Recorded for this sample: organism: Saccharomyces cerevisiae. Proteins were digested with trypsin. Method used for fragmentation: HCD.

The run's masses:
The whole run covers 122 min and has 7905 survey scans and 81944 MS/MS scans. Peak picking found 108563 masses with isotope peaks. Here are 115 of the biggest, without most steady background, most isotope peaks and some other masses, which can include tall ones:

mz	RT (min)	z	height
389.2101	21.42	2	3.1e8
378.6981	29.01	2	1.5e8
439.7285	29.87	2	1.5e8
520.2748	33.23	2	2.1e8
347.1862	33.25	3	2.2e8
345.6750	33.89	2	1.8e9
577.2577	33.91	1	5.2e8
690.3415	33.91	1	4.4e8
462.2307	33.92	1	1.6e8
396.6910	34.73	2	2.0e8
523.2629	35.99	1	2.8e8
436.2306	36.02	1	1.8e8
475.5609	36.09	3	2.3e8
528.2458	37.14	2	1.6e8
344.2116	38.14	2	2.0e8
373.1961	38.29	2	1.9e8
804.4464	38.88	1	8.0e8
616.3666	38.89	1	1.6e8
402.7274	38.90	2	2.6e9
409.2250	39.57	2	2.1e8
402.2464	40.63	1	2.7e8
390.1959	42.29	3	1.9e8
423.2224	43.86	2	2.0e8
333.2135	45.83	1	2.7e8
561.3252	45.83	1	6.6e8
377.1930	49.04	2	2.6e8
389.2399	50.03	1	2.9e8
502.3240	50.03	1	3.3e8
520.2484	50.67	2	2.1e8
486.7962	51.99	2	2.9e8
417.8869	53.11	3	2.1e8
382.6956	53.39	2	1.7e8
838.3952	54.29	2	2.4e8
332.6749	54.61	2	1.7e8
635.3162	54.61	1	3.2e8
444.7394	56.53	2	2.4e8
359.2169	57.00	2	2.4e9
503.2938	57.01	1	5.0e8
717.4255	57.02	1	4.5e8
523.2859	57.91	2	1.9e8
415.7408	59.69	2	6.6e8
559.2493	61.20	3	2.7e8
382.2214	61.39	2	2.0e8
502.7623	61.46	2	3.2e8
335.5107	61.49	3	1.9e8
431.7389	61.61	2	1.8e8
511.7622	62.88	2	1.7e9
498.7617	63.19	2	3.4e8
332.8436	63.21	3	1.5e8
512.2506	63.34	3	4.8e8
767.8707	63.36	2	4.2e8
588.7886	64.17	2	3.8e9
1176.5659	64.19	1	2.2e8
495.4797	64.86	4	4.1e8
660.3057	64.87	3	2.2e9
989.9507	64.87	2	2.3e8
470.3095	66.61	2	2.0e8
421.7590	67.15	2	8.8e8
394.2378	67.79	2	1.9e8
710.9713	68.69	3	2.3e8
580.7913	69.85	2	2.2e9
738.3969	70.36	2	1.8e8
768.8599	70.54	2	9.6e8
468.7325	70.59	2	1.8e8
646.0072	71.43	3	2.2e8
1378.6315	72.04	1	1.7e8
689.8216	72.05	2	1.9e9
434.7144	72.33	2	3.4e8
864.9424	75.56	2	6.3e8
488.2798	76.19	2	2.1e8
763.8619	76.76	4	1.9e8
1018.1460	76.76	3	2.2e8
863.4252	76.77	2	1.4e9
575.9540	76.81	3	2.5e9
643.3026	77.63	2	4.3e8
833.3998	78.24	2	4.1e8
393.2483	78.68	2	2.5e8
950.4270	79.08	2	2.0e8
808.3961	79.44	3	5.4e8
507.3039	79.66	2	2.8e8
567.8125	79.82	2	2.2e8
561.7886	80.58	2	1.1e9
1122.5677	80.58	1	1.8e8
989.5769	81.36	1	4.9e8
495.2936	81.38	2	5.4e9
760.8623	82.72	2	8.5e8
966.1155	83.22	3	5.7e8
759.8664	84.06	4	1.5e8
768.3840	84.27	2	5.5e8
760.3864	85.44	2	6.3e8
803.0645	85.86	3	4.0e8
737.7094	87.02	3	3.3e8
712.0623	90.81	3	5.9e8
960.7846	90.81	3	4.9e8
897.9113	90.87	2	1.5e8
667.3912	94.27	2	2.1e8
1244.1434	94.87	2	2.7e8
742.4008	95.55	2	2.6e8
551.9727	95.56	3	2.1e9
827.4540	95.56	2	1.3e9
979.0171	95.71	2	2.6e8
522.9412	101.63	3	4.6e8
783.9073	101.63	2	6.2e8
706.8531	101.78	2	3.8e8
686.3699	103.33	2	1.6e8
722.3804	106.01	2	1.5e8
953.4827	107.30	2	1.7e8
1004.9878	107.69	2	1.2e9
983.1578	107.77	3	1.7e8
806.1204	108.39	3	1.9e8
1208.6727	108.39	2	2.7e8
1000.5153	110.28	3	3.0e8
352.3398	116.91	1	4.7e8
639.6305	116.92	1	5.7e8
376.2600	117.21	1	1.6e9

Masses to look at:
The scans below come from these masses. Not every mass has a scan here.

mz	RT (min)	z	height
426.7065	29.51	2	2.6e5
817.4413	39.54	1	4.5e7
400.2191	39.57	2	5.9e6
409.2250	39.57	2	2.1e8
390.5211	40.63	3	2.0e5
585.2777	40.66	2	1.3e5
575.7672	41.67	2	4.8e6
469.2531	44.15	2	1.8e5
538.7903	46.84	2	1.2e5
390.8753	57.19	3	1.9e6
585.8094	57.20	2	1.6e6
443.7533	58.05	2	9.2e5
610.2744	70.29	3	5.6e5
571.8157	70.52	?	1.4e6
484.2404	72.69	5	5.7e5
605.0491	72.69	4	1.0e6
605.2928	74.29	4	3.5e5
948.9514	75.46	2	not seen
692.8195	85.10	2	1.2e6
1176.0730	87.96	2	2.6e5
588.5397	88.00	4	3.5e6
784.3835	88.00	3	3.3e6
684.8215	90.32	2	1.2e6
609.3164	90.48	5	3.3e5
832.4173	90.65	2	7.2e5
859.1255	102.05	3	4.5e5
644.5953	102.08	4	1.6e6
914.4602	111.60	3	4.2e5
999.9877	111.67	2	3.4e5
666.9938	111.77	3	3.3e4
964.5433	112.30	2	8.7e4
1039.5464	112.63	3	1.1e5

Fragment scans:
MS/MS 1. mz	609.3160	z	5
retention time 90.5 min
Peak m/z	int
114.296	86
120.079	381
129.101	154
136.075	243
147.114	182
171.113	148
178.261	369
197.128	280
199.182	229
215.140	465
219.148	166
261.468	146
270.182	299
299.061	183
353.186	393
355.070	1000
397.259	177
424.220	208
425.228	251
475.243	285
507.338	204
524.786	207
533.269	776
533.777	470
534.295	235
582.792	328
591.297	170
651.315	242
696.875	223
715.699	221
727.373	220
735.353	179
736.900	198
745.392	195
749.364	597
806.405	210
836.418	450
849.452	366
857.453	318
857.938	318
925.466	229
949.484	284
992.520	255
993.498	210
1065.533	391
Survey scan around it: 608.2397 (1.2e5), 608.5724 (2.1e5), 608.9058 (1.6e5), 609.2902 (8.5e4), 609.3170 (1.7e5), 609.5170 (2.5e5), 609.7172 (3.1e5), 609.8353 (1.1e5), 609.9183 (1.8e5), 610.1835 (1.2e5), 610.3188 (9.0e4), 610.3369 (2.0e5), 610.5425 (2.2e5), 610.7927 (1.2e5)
Matched peaks: 147.11 -> y1, 397.26 -> y3, 849.45 -> y7, 425.23 -> y7^2+, 1065.53 -> y9, 533.27 -> y9^2+, 745.39 -> b14^2+, 129.10 -> y1-H2O, 353.19 -> b3-H2O, 424.22 -> b4-H2O, 857.45 -> b16-H2O^2+, 857.94 -> b16-NH3^2+, 215.14 -> a2, 120.08 -> imm F
What it could be:
1) EIQAVKDDPAAHITLEFVSESDIHHLK, 0.60

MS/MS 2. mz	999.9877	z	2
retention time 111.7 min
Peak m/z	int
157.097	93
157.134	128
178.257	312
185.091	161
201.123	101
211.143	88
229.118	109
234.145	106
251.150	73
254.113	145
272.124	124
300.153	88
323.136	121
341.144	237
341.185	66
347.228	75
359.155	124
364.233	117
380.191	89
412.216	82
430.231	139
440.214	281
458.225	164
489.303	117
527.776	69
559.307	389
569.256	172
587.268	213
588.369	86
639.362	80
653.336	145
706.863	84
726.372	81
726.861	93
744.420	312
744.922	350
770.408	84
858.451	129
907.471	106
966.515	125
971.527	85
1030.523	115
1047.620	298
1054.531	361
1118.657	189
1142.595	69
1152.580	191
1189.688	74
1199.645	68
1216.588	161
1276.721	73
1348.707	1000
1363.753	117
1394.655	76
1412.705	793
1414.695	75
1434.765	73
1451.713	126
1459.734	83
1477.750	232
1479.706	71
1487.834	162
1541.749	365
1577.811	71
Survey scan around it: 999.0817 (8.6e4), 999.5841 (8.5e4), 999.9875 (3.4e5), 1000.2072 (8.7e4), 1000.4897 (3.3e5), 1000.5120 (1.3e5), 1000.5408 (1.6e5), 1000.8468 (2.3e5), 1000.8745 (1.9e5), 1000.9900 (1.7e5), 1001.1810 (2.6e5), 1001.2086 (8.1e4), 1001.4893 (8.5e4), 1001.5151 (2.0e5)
Matched peaks: 639.36 -> y5, 770.41 -> y6, 1030.52 -> y8, 1216.59 -> y10, 1412.71 -> y12, 706.86 -> y12^2+, 1541.75 -> y13, 185.09 -> b2, 272.12 -> b3, 359.16 -> b4, 458.23 -> b5, 587.27 -> b6, 1152.58 -> y10-CH4SO, 1348.71 -> y12-CH4SO, 1477.75 -> y13-CH4SO, 254.11 -> b3-H2O, 341.14 -> b4-H2O, 440.21 -> b5-H2O, 569.26 -> b6-H2O, 157.10 -> a2, 430.23 -> a5
What it could be:
1) SPSSVEPVADM(+15.99)LMGLFFR, 0.90
2) SPSSVEPVADMLM(+15.99)GLFFR, 0.05
Likely co-fragmented peptide: LHIVSENNFPTAAGLASSAAGFAALVSAIAK [z=3] - 251.15 -> b2, 364.23 -> b3, 489.30 -> y5, 588.37 -> y6, 1047.62 -> y11, 1054.53 -> b9, 1118.66 -> y12, 1189.69 -> y13, 1276.72 -> y14, 1363.75 -> y15

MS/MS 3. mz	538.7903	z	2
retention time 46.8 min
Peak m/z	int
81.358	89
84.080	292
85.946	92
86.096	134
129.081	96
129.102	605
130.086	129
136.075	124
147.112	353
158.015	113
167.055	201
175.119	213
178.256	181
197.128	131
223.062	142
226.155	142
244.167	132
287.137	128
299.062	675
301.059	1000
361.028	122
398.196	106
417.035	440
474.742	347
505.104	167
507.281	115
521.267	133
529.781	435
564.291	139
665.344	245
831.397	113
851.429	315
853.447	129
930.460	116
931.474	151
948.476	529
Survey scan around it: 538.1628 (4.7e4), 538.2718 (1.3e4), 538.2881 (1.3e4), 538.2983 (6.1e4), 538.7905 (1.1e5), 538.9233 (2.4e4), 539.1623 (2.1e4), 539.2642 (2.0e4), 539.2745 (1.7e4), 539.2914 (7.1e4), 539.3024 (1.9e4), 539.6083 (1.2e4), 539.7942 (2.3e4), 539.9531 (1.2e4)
Matched peaks: 147.11 -> y1, 507.28 -> y5, 564.29 -> y6, 665.34 -> y7, 851.43 -> y8, 948.48 -> y9, 474.74 -> y9^2+, 226.16 -> b2, 831.40 -> b8, 930.46 -> b9, 129.10 -> y1-H2O, 130.09 -> y1-NH3, 529.78 -> precursor-H2O^2+, 84.08 -> imm K-NH3
What it could be:
1) KPWTGSSSVK, 0.99

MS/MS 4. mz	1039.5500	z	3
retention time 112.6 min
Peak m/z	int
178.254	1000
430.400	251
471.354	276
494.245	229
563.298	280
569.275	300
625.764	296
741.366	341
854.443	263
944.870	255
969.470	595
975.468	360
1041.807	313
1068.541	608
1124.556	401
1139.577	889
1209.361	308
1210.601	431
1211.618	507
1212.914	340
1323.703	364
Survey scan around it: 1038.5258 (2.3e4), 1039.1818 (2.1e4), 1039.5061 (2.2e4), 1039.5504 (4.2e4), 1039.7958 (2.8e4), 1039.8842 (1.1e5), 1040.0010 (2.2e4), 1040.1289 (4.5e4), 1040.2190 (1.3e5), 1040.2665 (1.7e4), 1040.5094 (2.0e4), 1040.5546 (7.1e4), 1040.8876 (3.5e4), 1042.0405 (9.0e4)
Matched peaks: 569.28 -> y4, 741.37 -> y6, 854.44 -> y7, 969.47 -> y8, 1068.54 -> y9, 1139.58 -> y10, 1210.60 -> y11, 1323.70 -> y12
What it could be:
1) VLHTPNIAYDLLSLNELAAVDITAC[+71.0371]FTK, 0.90

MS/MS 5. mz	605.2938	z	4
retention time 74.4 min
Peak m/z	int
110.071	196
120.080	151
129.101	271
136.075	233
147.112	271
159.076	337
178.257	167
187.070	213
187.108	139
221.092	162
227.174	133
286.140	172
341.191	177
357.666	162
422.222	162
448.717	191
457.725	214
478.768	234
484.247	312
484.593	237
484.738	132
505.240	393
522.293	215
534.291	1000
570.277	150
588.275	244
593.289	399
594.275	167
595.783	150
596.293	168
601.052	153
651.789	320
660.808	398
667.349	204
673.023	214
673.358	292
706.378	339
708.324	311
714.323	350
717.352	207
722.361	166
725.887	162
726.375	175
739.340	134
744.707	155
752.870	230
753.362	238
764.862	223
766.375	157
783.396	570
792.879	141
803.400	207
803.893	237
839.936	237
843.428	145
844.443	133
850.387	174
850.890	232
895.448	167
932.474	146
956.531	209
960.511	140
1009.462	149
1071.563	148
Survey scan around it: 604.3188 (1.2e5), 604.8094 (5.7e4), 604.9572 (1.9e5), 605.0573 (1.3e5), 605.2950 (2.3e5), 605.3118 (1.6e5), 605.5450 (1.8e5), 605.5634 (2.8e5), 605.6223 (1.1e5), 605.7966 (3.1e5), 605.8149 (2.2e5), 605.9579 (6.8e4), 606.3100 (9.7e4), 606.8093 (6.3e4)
Matched peaks: 147.11 -> y1, 341.19 -> y3, 593.29 -> y5, 843.43 -> y7, 422.22 -> y7^2+, 660.81 -> y12^2+, 717.35 -> y13^2+, 752.87 -> y14^2+, 803.40 -> y15^2+, 744.71 -> y20^3+, 187.07 -> b2, 714.32 -> b6, 357.67 -> b6^2+, 457.73 -> b8^2+, 129.10 -> y1-H2O, 448.72 -> b8-H2O^2+, 722.36 -> b14-NH3^2+, 159.08 -> a2, 110.07 -> imm H, 120.08 -> imm F
What it could be:
1) DAN(+0.98)KFHVTALGGTFDHIHDGHK, 0.85

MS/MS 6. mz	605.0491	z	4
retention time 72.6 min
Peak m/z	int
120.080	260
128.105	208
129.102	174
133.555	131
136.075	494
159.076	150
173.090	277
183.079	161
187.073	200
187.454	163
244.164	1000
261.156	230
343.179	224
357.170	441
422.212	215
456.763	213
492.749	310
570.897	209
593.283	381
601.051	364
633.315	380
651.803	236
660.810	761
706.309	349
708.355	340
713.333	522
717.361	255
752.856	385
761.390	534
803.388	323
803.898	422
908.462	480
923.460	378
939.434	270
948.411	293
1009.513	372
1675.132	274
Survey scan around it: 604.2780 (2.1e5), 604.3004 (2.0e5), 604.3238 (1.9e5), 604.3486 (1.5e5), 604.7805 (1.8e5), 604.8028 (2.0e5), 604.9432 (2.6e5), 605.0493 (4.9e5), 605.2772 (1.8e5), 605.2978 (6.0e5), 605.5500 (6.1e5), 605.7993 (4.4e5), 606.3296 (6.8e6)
Relative to scan 5, the neutral mass is about 0.98 Da lighter. Recurring here: that scan's b2, y5, y7^2+, y12^2+, y13^2+, y14^2+ and y15^2+. Shifted by that mass, divided by the ion's charge: scan 5's b6 to 713.33, b6^2+ to 357.17.
Matched peaks: 593.28 -> y5, 422.21 -> y7^2+, 660.81 -> y12^2+, 717.36 -> y13^2+, 752.86 -> y14^2+, 803.39 -> y15^2+, 187.07 -> b2, 713.33 -> b6, 357.17 -> b6^2+, 492.75 -> b9^2+, 129.10 -> y1-H2O, 651.80 -> y12-H2O^2+, 708.36 -> y13-H2O^2+, 159.08 -> a2, 120.08 -> imm F
What it could be:
1) DANKFHVTALGGTFDHIHDGHK, 0.90

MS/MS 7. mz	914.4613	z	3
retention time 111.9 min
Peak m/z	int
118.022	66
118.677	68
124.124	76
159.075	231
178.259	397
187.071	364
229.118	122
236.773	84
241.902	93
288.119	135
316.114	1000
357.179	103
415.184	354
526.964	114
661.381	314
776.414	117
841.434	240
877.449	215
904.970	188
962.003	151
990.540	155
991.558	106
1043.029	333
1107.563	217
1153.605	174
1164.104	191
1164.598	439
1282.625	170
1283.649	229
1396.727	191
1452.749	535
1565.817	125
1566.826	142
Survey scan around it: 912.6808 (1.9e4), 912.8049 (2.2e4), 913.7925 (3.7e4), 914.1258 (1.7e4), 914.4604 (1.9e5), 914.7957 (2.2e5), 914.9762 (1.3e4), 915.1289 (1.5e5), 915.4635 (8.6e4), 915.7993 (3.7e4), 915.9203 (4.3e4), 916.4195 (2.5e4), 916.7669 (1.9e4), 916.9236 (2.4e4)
Matched peaks: 661.38 -> y6, 776.41 -> y7, 877.45 -> y8, 990.54 -> y9, 1153.61 -> y10, 1282.63 -> y11, 1452.75 -> y13, 1565.82 -> y14, 904.97 -> y16^2+, 1043.03 -> y18^2+, 1107.56 -> y19^2+, 1164.10 -> y20^2+, 187.07 -> b2, 316.11 -> b3, 415.18 -> b4, 159.08 -> a2, 288.12 -> a3, 229.12 -> int(EV), 357.18 -> int(LQD), 1164.60 -> y20^2+ M+1, 1566.83 -> y14 M+1
What it could be:
1) DAEVLEYLQDIGLEYLTDGRPGFK, 0.99

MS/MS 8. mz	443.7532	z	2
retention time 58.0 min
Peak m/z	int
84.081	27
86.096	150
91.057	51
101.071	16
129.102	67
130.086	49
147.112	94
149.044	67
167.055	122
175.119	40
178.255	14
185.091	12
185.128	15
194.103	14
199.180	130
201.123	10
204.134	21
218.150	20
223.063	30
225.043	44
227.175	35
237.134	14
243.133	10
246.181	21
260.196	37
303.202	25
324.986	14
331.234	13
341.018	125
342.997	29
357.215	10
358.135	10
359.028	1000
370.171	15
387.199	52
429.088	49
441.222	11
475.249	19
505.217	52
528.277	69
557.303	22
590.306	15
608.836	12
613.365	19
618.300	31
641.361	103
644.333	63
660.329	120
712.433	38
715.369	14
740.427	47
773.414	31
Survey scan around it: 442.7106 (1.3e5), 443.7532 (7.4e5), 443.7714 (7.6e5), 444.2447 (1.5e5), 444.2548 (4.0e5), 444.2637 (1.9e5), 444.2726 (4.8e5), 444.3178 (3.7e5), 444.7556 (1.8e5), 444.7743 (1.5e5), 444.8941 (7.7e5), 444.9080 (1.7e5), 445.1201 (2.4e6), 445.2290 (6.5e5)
Matched peaks: 147.11 -> y1, 204.13 -> y2, 303.20 -> y3, 475.25 -> y5, 660.33 -> y7, 773.41 -> y8, 227.18 -> b2, 129.10 -> y1-H2O, 130.09 -> y1-NH3, 199.18 -> a2, 358.14 -> int(GQGD), 84.08 -> imm K-NH3, 86.10 -> imm L/I, 101.07 -> imm Q
What it could be:
1) LLGQGDVGK, 0.99

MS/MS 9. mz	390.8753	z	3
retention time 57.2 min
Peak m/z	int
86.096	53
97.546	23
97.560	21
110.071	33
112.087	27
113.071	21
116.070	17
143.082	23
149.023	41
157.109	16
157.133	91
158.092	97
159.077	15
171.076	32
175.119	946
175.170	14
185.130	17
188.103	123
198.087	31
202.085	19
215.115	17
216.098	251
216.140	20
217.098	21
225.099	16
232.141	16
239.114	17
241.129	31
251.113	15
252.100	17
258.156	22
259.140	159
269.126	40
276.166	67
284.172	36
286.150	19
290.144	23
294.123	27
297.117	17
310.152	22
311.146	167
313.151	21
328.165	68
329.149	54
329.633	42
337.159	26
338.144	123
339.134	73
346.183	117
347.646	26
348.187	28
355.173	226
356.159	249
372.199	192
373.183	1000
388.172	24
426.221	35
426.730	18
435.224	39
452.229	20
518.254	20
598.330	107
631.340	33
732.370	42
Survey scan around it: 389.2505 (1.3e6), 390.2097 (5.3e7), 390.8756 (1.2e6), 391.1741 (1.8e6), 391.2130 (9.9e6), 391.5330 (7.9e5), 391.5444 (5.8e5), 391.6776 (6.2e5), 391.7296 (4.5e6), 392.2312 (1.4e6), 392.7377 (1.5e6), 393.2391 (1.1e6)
Matched peaks: 175.12 -> y1, 290.14 -> y2, 518.25 -> y4, 631.34 -> y5, 435.22 -> y7^2+, 157.11 -> y1-H2O, 158.09 -> y1-NH3, 426.22 -> y7-H2O^2+, 86.10 -> imm L/I, 110.07 -> imm H, 112.09 -> imm R-NH3
What it could be:
1) ISTHTLVEDR, 0.98

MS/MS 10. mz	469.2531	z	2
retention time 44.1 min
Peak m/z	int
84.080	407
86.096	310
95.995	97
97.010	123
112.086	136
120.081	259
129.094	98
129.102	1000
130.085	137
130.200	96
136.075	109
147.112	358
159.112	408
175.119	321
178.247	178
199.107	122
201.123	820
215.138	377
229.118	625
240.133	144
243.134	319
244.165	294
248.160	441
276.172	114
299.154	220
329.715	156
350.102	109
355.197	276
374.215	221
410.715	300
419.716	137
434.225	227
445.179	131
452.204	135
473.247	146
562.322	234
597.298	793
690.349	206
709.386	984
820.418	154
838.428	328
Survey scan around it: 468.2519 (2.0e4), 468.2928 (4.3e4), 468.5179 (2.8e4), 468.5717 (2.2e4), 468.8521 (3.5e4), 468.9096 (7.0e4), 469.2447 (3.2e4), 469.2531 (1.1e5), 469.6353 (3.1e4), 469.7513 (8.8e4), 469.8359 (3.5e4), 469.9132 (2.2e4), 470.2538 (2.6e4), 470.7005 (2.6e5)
Matched peaks: 147.11 -> y1, 248.16 -> y2, 434.23 -> y4, 562.32 -> y5, 709.39 -> y6, 355.20 -> y6^2+, 838.43 -> y7, 419.72 -> y7^2+, 229.12 -> b2, 690.35 -> b6, 129.10 -> y1-H2O, 130.09 -> y1-NH3, 820.42 -> y7-H2O, 410.72 -> y7-H2O^2+, 201.12 -> a2, 276.17 -> int(FK), 84.08 -> imm K-NH3, 120.08 -> imm F
What it could be:
1) VEFKGETK, 0.99

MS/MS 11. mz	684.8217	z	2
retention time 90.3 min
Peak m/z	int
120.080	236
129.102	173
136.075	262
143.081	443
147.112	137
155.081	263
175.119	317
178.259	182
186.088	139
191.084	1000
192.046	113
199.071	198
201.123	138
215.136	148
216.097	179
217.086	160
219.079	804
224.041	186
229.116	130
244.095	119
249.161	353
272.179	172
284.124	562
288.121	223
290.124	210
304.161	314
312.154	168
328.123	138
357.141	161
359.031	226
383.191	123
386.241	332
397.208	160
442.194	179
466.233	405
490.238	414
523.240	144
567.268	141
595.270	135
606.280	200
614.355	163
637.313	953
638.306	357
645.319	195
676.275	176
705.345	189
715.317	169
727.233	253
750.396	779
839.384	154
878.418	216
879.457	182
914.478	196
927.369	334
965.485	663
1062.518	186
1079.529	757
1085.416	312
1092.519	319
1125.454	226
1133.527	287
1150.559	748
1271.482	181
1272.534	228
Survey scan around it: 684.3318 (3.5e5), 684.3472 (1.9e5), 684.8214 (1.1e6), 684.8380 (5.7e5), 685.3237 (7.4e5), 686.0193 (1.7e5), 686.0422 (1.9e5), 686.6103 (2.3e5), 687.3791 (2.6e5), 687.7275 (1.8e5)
Matched peaks: 175.12 -> y1, 304.16 -> y2, 490.24 -> y3, 637.31 -> y4, 750.40 -> y5, 965.49 -> y7, 1079.53 -> y8, 1150.56 -> y9, 219.08 -> b2, 1062.52 -> y8-NH3, 1133.53 -> y9-NH3, 567.27 -> y9-NH3^2+, 715.32 -> b7-NH3, 191.08 -> a2, 186.09 -> int(AN), 216.10 -> int(SQ), 120.08 -> imm F
What it could be:
1) SMANSQLFWER, 0.99

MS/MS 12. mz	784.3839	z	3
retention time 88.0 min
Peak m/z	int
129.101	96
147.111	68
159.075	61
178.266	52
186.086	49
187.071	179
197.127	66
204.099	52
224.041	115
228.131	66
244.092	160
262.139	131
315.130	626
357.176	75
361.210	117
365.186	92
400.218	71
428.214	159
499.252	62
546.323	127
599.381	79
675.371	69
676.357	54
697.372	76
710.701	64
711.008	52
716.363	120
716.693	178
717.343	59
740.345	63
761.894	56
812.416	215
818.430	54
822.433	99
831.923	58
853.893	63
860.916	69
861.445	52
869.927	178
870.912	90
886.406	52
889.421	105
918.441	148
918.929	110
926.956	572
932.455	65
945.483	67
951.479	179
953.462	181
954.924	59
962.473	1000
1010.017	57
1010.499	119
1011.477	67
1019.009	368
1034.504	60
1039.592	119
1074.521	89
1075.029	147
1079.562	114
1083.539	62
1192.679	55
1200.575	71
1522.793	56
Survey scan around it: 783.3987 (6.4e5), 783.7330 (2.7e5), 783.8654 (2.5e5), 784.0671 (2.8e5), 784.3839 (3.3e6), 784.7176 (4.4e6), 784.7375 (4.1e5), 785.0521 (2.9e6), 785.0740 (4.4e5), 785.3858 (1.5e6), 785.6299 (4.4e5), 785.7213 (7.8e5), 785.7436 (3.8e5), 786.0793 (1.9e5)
Matched peaks: 147.11 -> y1, 262.14 -> y2, 361.21 -> y3, 546.32 -> y5, 675.37 -> y6, 822.43 -> y7, 951.48 -> y8, 1079.56 -> y9, 1192.68 -> y10, 697.37 -> y12^2+, 1522.79 -> y13, 761.89 -> y13^2+, 812.42 -> y14^2+, 869.93 -> y15^2+, 926.96 -> y16^2+, 962.47 -> y17^2+, 1019.01 -> y18^2+, 187.07 -> b2, 315.13 -> b3, 428.21 -> b4, 499.25 -> b5, 129.10 -> y1-H2O, 860.92 -> y15-H2O^2+, 918.44 -> y16-NH3^2+, 953.46 -> y17-H2O^2+, 1010.02 -> y18-H2O^2+, 1010.50 -> y18-NH3^2+, 1074.52 -> y19-NH3^2+, 159.08 -> a2, 400.22 -> a4, 186.09 -> int(AN), 244.09 -> int(DQ), 357.18 -> int(DQL), 1075.03 -> y19-NH3^2+ M+1
What it could be:
1) ADQLANDTENSLKEFEGKVDK, 0.99

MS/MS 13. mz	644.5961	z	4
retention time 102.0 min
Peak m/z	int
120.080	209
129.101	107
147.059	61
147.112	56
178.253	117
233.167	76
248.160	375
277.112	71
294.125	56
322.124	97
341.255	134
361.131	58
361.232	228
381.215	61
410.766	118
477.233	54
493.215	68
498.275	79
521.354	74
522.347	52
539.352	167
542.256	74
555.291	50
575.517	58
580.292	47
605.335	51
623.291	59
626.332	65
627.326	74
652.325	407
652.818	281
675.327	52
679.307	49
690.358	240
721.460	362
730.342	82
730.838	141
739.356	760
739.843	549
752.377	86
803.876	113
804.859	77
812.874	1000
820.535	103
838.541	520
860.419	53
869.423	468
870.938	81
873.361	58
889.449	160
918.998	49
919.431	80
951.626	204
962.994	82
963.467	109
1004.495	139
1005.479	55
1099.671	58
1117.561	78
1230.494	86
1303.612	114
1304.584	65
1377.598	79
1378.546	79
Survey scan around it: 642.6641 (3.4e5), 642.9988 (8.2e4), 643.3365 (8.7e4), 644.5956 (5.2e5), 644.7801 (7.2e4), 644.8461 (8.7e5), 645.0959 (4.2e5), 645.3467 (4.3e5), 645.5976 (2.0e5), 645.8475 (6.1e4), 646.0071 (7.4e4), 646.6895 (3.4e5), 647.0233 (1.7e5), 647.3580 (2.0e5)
Matched peaks: 147.11 -> y1, 248.16 -> y2, 477.23 -> y4, 605.34 -> y5, 889.45 -> y7, 1004.50 -> y8, 1117.56 -> y9, 1303.61 -> y11, 652.33 -> y11^2+, 812.87 -> y13^2+, 542.26 -> y13^3+, 869.42 -> y14^2+, 341.26 -> b3, 539.35 -> b5, 838.54 -> b8, 951.63 -> b9, 129.10 -> y1-H2O, 730.34 -> y12-H2O^2+, 730.84 -> y12-NH3^2+, 803.88 -> y13-H2O^2+, 860.42 -> y14-H2O^2+, 521.35 -> b5-H2O, 721.46 -> b7-H2O, 361.23 -> b7-H2O^2+, 820.54 -> b8-H2O, 410.77 -> b8-H2O^2+, 294.13 -> int(FC[+71.0371]-CO), 322.12 -> int(FC[+71.0371]), 120.08 -> imm F
What it could be:
1) KVLPTLSVLFC[+71.0371]GEIDHFKNDTK, 0.90

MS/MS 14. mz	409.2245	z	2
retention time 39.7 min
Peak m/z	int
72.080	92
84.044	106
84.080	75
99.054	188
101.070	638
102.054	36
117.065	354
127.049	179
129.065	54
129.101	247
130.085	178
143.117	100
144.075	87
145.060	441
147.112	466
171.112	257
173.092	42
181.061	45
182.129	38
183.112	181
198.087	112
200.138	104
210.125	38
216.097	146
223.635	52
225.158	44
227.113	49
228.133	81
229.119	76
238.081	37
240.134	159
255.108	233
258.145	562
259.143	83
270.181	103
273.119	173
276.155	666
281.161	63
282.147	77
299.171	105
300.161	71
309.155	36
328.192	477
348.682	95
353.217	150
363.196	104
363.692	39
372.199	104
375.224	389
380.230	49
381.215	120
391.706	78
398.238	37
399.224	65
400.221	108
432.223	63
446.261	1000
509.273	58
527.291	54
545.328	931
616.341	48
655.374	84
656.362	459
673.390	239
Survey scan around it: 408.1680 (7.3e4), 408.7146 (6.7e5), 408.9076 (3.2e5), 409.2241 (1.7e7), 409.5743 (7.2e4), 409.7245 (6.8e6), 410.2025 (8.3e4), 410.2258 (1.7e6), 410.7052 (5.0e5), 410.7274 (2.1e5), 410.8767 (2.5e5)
Matched peaks: 147.11 -> y1, 276.16 -> y2, 375.22 -> y3, 446.26 -> y4, 223.64 -> y4^2+, 545.33 -> y5, 673.39 -> y6, 145.06 -> b2, 273.12 -> b3, 129.10 -> y1-H2O, 130.09 -> y1-NH3, 258.15 -> y2-H2O, 655.37 -> y6-H2O, 656.36 -> y6-NH3, 328.19 -> y6-H2O^2+, 372.20 -> y7-NH3^2+, 127.05 -> b2-H2O, 255.11 -> b3-H2O, 117.07 -> a2, 400.22 -> precursor-H2O^2+, 143.12 -> int(VA-CO), 171.11 -> int(VA), 198.09 -> int(SQ-H2O), 200.14 -> int(QV-CO), 216.10 -> int(SQ), 228.13 -> int(QV), 229.12 -> int(VE), 270.18 -> int(VAV), 299.17 -> int(QVA), 398.24 -> int(QVAV), 399.22 -> int(VAVE), 72.08 -> imm V, 84.04 -> imm E-H2O, 84.08 -> imm K-NH3, 101.07 -> imm Q, 102.05 -> imm E
What it could be:
1) GSQVAVEK, 0.99

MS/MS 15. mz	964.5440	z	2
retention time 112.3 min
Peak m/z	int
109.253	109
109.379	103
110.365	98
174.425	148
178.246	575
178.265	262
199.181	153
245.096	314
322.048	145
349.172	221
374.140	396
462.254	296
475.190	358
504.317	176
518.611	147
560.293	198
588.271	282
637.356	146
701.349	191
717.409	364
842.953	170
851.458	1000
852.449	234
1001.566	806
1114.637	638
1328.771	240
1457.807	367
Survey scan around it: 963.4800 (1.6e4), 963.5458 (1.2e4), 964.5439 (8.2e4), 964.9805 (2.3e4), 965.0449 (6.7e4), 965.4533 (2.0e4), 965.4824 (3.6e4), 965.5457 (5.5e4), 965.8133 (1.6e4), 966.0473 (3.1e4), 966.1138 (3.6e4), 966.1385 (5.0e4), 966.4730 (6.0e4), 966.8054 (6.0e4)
Matched peaks: 349.17 -> y3, 462.25 -> y4, 717.41 -> y7, 1001.57 -> y10, 1114.64 -> y11, 1328.77 -> y13, 1457.81 -> y14, 851.46 -> y16^2+, 701.35 -> b6, 842.95 -> y16-NH3^2+, 637.36 -> b6-CH4SO, 199.18 -> a2, 245.10 -> int(PM(+15.99)), 588.27 -> int(PM(+15.99)ETL)
What it could be:
1) IIPM(+15.99)ETLIGNIAAILSDK, 0.99

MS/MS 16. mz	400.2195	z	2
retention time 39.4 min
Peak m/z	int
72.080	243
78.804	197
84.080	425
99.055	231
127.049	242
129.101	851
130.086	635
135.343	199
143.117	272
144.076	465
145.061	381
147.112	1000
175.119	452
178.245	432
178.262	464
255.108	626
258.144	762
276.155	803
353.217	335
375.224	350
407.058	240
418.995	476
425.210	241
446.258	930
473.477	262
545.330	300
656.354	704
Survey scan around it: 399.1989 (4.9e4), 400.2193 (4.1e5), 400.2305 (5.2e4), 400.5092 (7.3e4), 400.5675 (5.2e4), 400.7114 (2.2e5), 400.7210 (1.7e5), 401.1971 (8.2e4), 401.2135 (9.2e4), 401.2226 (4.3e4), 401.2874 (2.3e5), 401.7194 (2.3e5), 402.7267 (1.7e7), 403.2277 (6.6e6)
Against scan 14, this peptide measures about 18.01 Da lighter. Shared peaks include scan 14's y1, y2, y3, y4 and y5. Moved by the same mass: scan 14's b2 to 127.05, b3 to 255.11.
Matched peaks: 147.11 -> y1, 276.16 -> y2, 375.22 -> y3, 446.26 -> y4, 545.33 -> y5, 127.05 -> b2, 255.11 -> b3, 425.21 -> b5, 129.10 -> y1-H2O, 130.09 -> y1-NH3, 258.14 -> y2-H2O, 656.35 -> y6-NH3, 99.06 -> a2, 72.08 -> imm V, 84.08 -> imm K-NH3
What it could be:
1) GS(-18.01)QVAVEK, 0.85

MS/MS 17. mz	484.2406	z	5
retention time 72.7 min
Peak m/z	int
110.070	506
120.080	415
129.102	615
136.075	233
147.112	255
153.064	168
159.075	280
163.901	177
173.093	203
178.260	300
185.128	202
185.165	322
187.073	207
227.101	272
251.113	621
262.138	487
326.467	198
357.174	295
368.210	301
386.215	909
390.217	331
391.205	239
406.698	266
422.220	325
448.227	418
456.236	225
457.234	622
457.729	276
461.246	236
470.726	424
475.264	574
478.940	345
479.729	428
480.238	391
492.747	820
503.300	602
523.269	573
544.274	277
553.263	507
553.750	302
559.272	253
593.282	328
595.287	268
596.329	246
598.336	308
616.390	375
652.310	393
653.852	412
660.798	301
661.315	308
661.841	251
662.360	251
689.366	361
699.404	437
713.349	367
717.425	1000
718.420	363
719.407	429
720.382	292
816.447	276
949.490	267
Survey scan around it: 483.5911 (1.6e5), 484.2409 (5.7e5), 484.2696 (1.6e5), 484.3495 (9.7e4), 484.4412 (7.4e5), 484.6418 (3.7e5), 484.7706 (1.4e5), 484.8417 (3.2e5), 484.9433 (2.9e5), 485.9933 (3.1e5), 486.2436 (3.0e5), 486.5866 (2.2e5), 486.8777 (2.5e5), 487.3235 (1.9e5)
Same neutral mass as scan 6, at another charge and at about the same time. Recurring here: that scan's b2, b6, b6^2+, b9^2+, y5, y7^2+ and y12^2+.
Matched peaks: 147.11 -> y1, 593.28 -> y5, 422.22 -> y7^2+, 479.73 -> y8^2+, 553.26 -> y9^2+, 660.80 -> y12^2+, 187.07 -> b2, 713.35 -> b6, 357.17 -> b6^2+, 457.23 -> b8^2+, 492.75 -> b9^2+, 129.10 -> y1-H2O, 470.73 -> y8-H2O^2+, 448.23 -> b8-H2O^2+, 159.08 -> a2, 390.22 -> int(NKF), 110.07 -> imm H, 120.08 -> imm F
What it could be:
1) DANKFHVTALGGTFDHIHDGHK, 0.90

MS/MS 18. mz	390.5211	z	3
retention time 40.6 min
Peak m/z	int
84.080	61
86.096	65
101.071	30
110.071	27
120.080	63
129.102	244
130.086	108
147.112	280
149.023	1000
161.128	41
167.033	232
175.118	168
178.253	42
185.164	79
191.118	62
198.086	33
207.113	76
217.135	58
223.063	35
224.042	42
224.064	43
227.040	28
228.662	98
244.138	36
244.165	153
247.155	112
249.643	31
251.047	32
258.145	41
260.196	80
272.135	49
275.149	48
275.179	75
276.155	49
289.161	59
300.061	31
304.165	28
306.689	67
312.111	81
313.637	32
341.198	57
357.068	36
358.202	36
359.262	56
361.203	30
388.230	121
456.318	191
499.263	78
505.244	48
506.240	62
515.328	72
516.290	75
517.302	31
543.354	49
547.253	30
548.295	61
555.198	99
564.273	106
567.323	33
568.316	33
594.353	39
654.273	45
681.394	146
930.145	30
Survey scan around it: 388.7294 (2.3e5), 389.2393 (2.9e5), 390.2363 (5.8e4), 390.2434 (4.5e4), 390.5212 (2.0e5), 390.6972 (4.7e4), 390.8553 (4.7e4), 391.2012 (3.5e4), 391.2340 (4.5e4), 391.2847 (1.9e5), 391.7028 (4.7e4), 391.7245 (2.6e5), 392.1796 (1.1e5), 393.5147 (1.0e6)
Matched peaks: 175.12 -> y1, 289.16 -> y2, 388.23 -> y3, 516.29 -> y4, 312.11 -> b2, 555.20 -> b5, 654.27 -> b6, 272.14 -> y2-NH3, 499.26 -> y4-NH3, 101.07 -> imm Q, 110.07 -> imm H
What it could be:
1) C[+71.0371]HGEGVQVNR, 0.90

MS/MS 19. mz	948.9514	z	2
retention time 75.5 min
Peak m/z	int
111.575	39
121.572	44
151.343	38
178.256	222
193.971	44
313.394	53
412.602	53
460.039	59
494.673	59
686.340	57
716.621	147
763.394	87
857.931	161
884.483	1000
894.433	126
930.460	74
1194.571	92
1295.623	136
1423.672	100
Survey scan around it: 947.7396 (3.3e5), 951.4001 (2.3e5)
Matched peaks: 763.39 -> y7, 894.43 -> y8, 1194.57 -> y11, 1295.62 -> y12, 1423.67 -> y13
What it could be:
1) ESSGLQTSNVMTDSTAIR, 0.90

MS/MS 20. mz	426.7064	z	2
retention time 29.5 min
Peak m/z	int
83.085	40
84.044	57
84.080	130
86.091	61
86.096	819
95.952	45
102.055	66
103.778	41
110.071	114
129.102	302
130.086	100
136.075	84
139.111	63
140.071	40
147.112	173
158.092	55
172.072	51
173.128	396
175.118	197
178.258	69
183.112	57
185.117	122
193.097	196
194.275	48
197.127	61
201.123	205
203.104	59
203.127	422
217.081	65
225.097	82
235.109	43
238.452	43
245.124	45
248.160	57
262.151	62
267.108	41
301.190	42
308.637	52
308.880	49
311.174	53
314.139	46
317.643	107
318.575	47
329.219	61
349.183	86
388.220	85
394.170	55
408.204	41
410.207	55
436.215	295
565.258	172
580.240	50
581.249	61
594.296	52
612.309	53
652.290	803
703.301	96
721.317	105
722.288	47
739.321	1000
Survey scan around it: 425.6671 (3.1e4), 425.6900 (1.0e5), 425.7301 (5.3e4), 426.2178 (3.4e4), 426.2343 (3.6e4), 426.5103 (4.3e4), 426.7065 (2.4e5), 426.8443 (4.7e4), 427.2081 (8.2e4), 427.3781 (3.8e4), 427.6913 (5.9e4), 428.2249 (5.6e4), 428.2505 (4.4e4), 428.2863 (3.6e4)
Matched peaks: 175.12 -> y1, 262.15 -> y2, 349.18 -> y3, 436.22 -> y4, 565.26 -> y5, 652.29 -> y6, 739.32 -> y7, 201.12 -> b2, 158.09 -> y1-NH3, 245.12 -> y2-NH3, 317.64 -> y6-H2O^2+, 721.32 -> y7-H2O, 722.29 -> y7-NH3, 183.11 -> b2-H2O, 173.13 -> a2, 217.08 -> int(SE), 84.04 -> imm E-H2O, 86.10 -> imm L/I, 102.06 -> imm E
What it could be:
1) ISSESSSR, 0.99

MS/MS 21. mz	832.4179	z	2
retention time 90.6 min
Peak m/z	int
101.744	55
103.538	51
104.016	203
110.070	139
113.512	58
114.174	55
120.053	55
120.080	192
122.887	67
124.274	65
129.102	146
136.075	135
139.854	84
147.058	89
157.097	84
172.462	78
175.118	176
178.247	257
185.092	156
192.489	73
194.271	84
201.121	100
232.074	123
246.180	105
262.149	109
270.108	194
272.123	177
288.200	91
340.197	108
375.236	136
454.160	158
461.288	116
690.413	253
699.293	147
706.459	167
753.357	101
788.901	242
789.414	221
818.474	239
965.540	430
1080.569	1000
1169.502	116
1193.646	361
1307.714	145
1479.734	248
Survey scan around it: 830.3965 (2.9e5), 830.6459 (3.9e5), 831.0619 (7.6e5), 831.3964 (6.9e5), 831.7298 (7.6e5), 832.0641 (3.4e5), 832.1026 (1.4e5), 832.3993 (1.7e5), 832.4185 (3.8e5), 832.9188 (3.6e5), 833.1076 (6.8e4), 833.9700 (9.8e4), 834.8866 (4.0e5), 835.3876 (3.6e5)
Matched peaks: 175.12 -> y1, 262.15 -> y2, 375.24 -> y3, 690.41 -> y6, 818.47 -> y7, 965.54 -> y8, 1080.57 -> y9, 1193.65 -> y10, 1479.73 -> y13, 788.90 -> y14^2+, 185.09 -> b2, 699.29 -> b7, 454.16 -> b5-NH3, 157.10 -> a2, 201.12 -> int(LS), 270.11 -> int(PGD), 120.08 -> imm F
What it could be:
1) SPGDNIDFQTTILSR, 0.99

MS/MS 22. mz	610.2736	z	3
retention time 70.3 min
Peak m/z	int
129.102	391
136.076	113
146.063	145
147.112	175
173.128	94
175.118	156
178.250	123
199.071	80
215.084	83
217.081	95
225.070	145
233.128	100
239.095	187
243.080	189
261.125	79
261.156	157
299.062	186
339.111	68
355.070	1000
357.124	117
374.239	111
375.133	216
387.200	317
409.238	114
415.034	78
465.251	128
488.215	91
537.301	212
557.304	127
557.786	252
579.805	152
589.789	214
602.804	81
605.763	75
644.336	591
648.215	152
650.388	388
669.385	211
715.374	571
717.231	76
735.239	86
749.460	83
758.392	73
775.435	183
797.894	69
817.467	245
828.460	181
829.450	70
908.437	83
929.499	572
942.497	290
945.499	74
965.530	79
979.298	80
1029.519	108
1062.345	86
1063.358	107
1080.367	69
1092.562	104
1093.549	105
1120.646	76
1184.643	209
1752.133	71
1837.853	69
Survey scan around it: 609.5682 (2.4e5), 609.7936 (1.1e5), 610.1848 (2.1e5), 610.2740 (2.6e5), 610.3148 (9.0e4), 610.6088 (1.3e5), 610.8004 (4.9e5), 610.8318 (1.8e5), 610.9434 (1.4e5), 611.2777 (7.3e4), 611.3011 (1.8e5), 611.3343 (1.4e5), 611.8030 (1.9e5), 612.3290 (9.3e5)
Matched peaks: 147.11 -> y1, 261.16 -> y2, 374.24 -> y3, 537.30 -> y4, 650.39 -> y5, 749.46 -> y6, 965.53 -> y8, 648.22 -> b5, 735.24 -> b6, 979.30 -> b8, 1080.37 -> b9, 129.10 -> y1-H2O, 717.23 -> b6-H2O, 1062.35 -> b9-H2O, 136.08 -> imm Y
What it could be:
1) HM(+15.99)M(+15.99)SESEDTVLYLNK, 0.99

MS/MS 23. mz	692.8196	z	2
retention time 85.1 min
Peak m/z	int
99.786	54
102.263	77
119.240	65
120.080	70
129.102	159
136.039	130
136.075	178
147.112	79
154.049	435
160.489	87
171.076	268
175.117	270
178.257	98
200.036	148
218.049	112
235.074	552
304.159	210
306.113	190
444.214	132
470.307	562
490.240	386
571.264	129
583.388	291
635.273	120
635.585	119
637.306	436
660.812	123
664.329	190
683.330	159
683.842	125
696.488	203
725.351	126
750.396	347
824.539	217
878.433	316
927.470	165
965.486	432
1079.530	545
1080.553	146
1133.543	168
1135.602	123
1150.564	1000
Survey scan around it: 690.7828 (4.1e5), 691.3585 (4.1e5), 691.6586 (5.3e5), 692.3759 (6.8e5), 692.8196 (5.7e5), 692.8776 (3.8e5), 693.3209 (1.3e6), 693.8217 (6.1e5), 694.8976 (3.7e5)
Relative to scan 11, the neutral mass is about 16.00 Da heavier. Shared peaks include that scan's y1, y2, y3, y4, y5, y7, y8 and y9. Shifted by that mass: scan 11's b2 to 235.07.
Matched peaks: 175.12 -> y1, 304.16 -> y2, 490.24 -> y3, 637.31 -> y4, 750.40 -> y5, 965.49 -> y7, 1079.53 -> y8, 1150.56 -> y9, 235.07 -> b2, 306.11 -> b3, 1133.54 -> y9-NH3, 171.08 -> b2-CH4SO, 120.08 -> imm F
What it could be:
1) SM(+15.99)ANSQLFWER, 0.99

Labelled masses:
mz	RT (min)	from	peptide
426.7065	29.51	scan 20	ISSESSSR
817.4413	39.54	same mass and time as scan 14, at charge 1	GSQVAVEK
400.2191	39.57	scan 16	GS(-18.01)QVAVEK
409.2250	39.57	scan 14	GSQVAVEK
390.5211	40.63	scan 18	C[+71.0371]HGEGVQVNR
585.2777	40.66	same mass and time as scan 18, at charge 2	C[+71.0371]HGEGVQVNR
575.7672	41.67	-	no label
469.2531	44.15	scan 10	VEFKGETK
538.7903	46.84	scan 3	KPWTGSSSVK
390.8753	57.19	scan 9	ISTHTLVEDR
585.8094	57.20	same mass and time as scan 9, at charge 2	ISTHTLVEDR
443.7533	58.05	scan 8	LLGQGDVGK
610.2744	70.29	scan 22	HM(+15.99)M(+15.99)SESEDTVLYLNK
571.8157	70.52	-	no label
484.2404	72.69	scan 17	DANKFHVTALGGTFDHIHDGHK
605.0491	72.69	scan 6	DANKFHVTALGGTFDHIHDGHK
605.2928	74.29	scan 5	DAN(+0.98)KFHVTALGGTFDHIHDGHK
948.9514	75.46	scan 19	ESSGLQTSNVMTDSTAIR
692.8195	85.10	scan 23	SM(+15.99)ANSQLFWER
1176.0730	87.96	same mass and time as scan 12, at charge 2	ADQLANDTENSLKEFEGKVDK
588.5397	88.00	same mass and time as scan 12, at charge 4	ADQLANDTENSLKEFEGKVDK
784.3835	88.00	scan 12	ADQLANDTENSLKEFEGKVDK
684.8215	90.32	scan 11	SMANSQLFWER
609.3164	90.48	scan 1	EIQAVKDDPAAHITLEFVSESDIHHLK (uncertain)
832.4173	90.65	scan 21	SPGDNIDFQTTILSR
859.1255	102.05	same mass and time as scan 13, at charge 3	KVLPTLSVLFC[+71.0371]GEIDHFKNDTK
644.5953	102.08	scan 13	KVLPTLSVLFC[+71.0371]GEIDHFKNDTK
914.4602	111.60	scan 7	DAEVLEYLQDIGLEYLTDGRPGFK
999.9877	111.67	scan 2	SPSSVEPVADM(+15.99)LMGLFFR (site uncertain)
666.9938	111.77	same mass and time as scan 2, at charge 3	SPSSVEPVADM(+15.99)LMGLFFR (site uncertain)
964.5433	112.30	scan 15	IIPM(+15.99)ETLIGNIAAILSDK
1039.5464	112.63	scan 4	VLHTPNIAYDLLSLNELAAVDITAC[+71.0371]FTK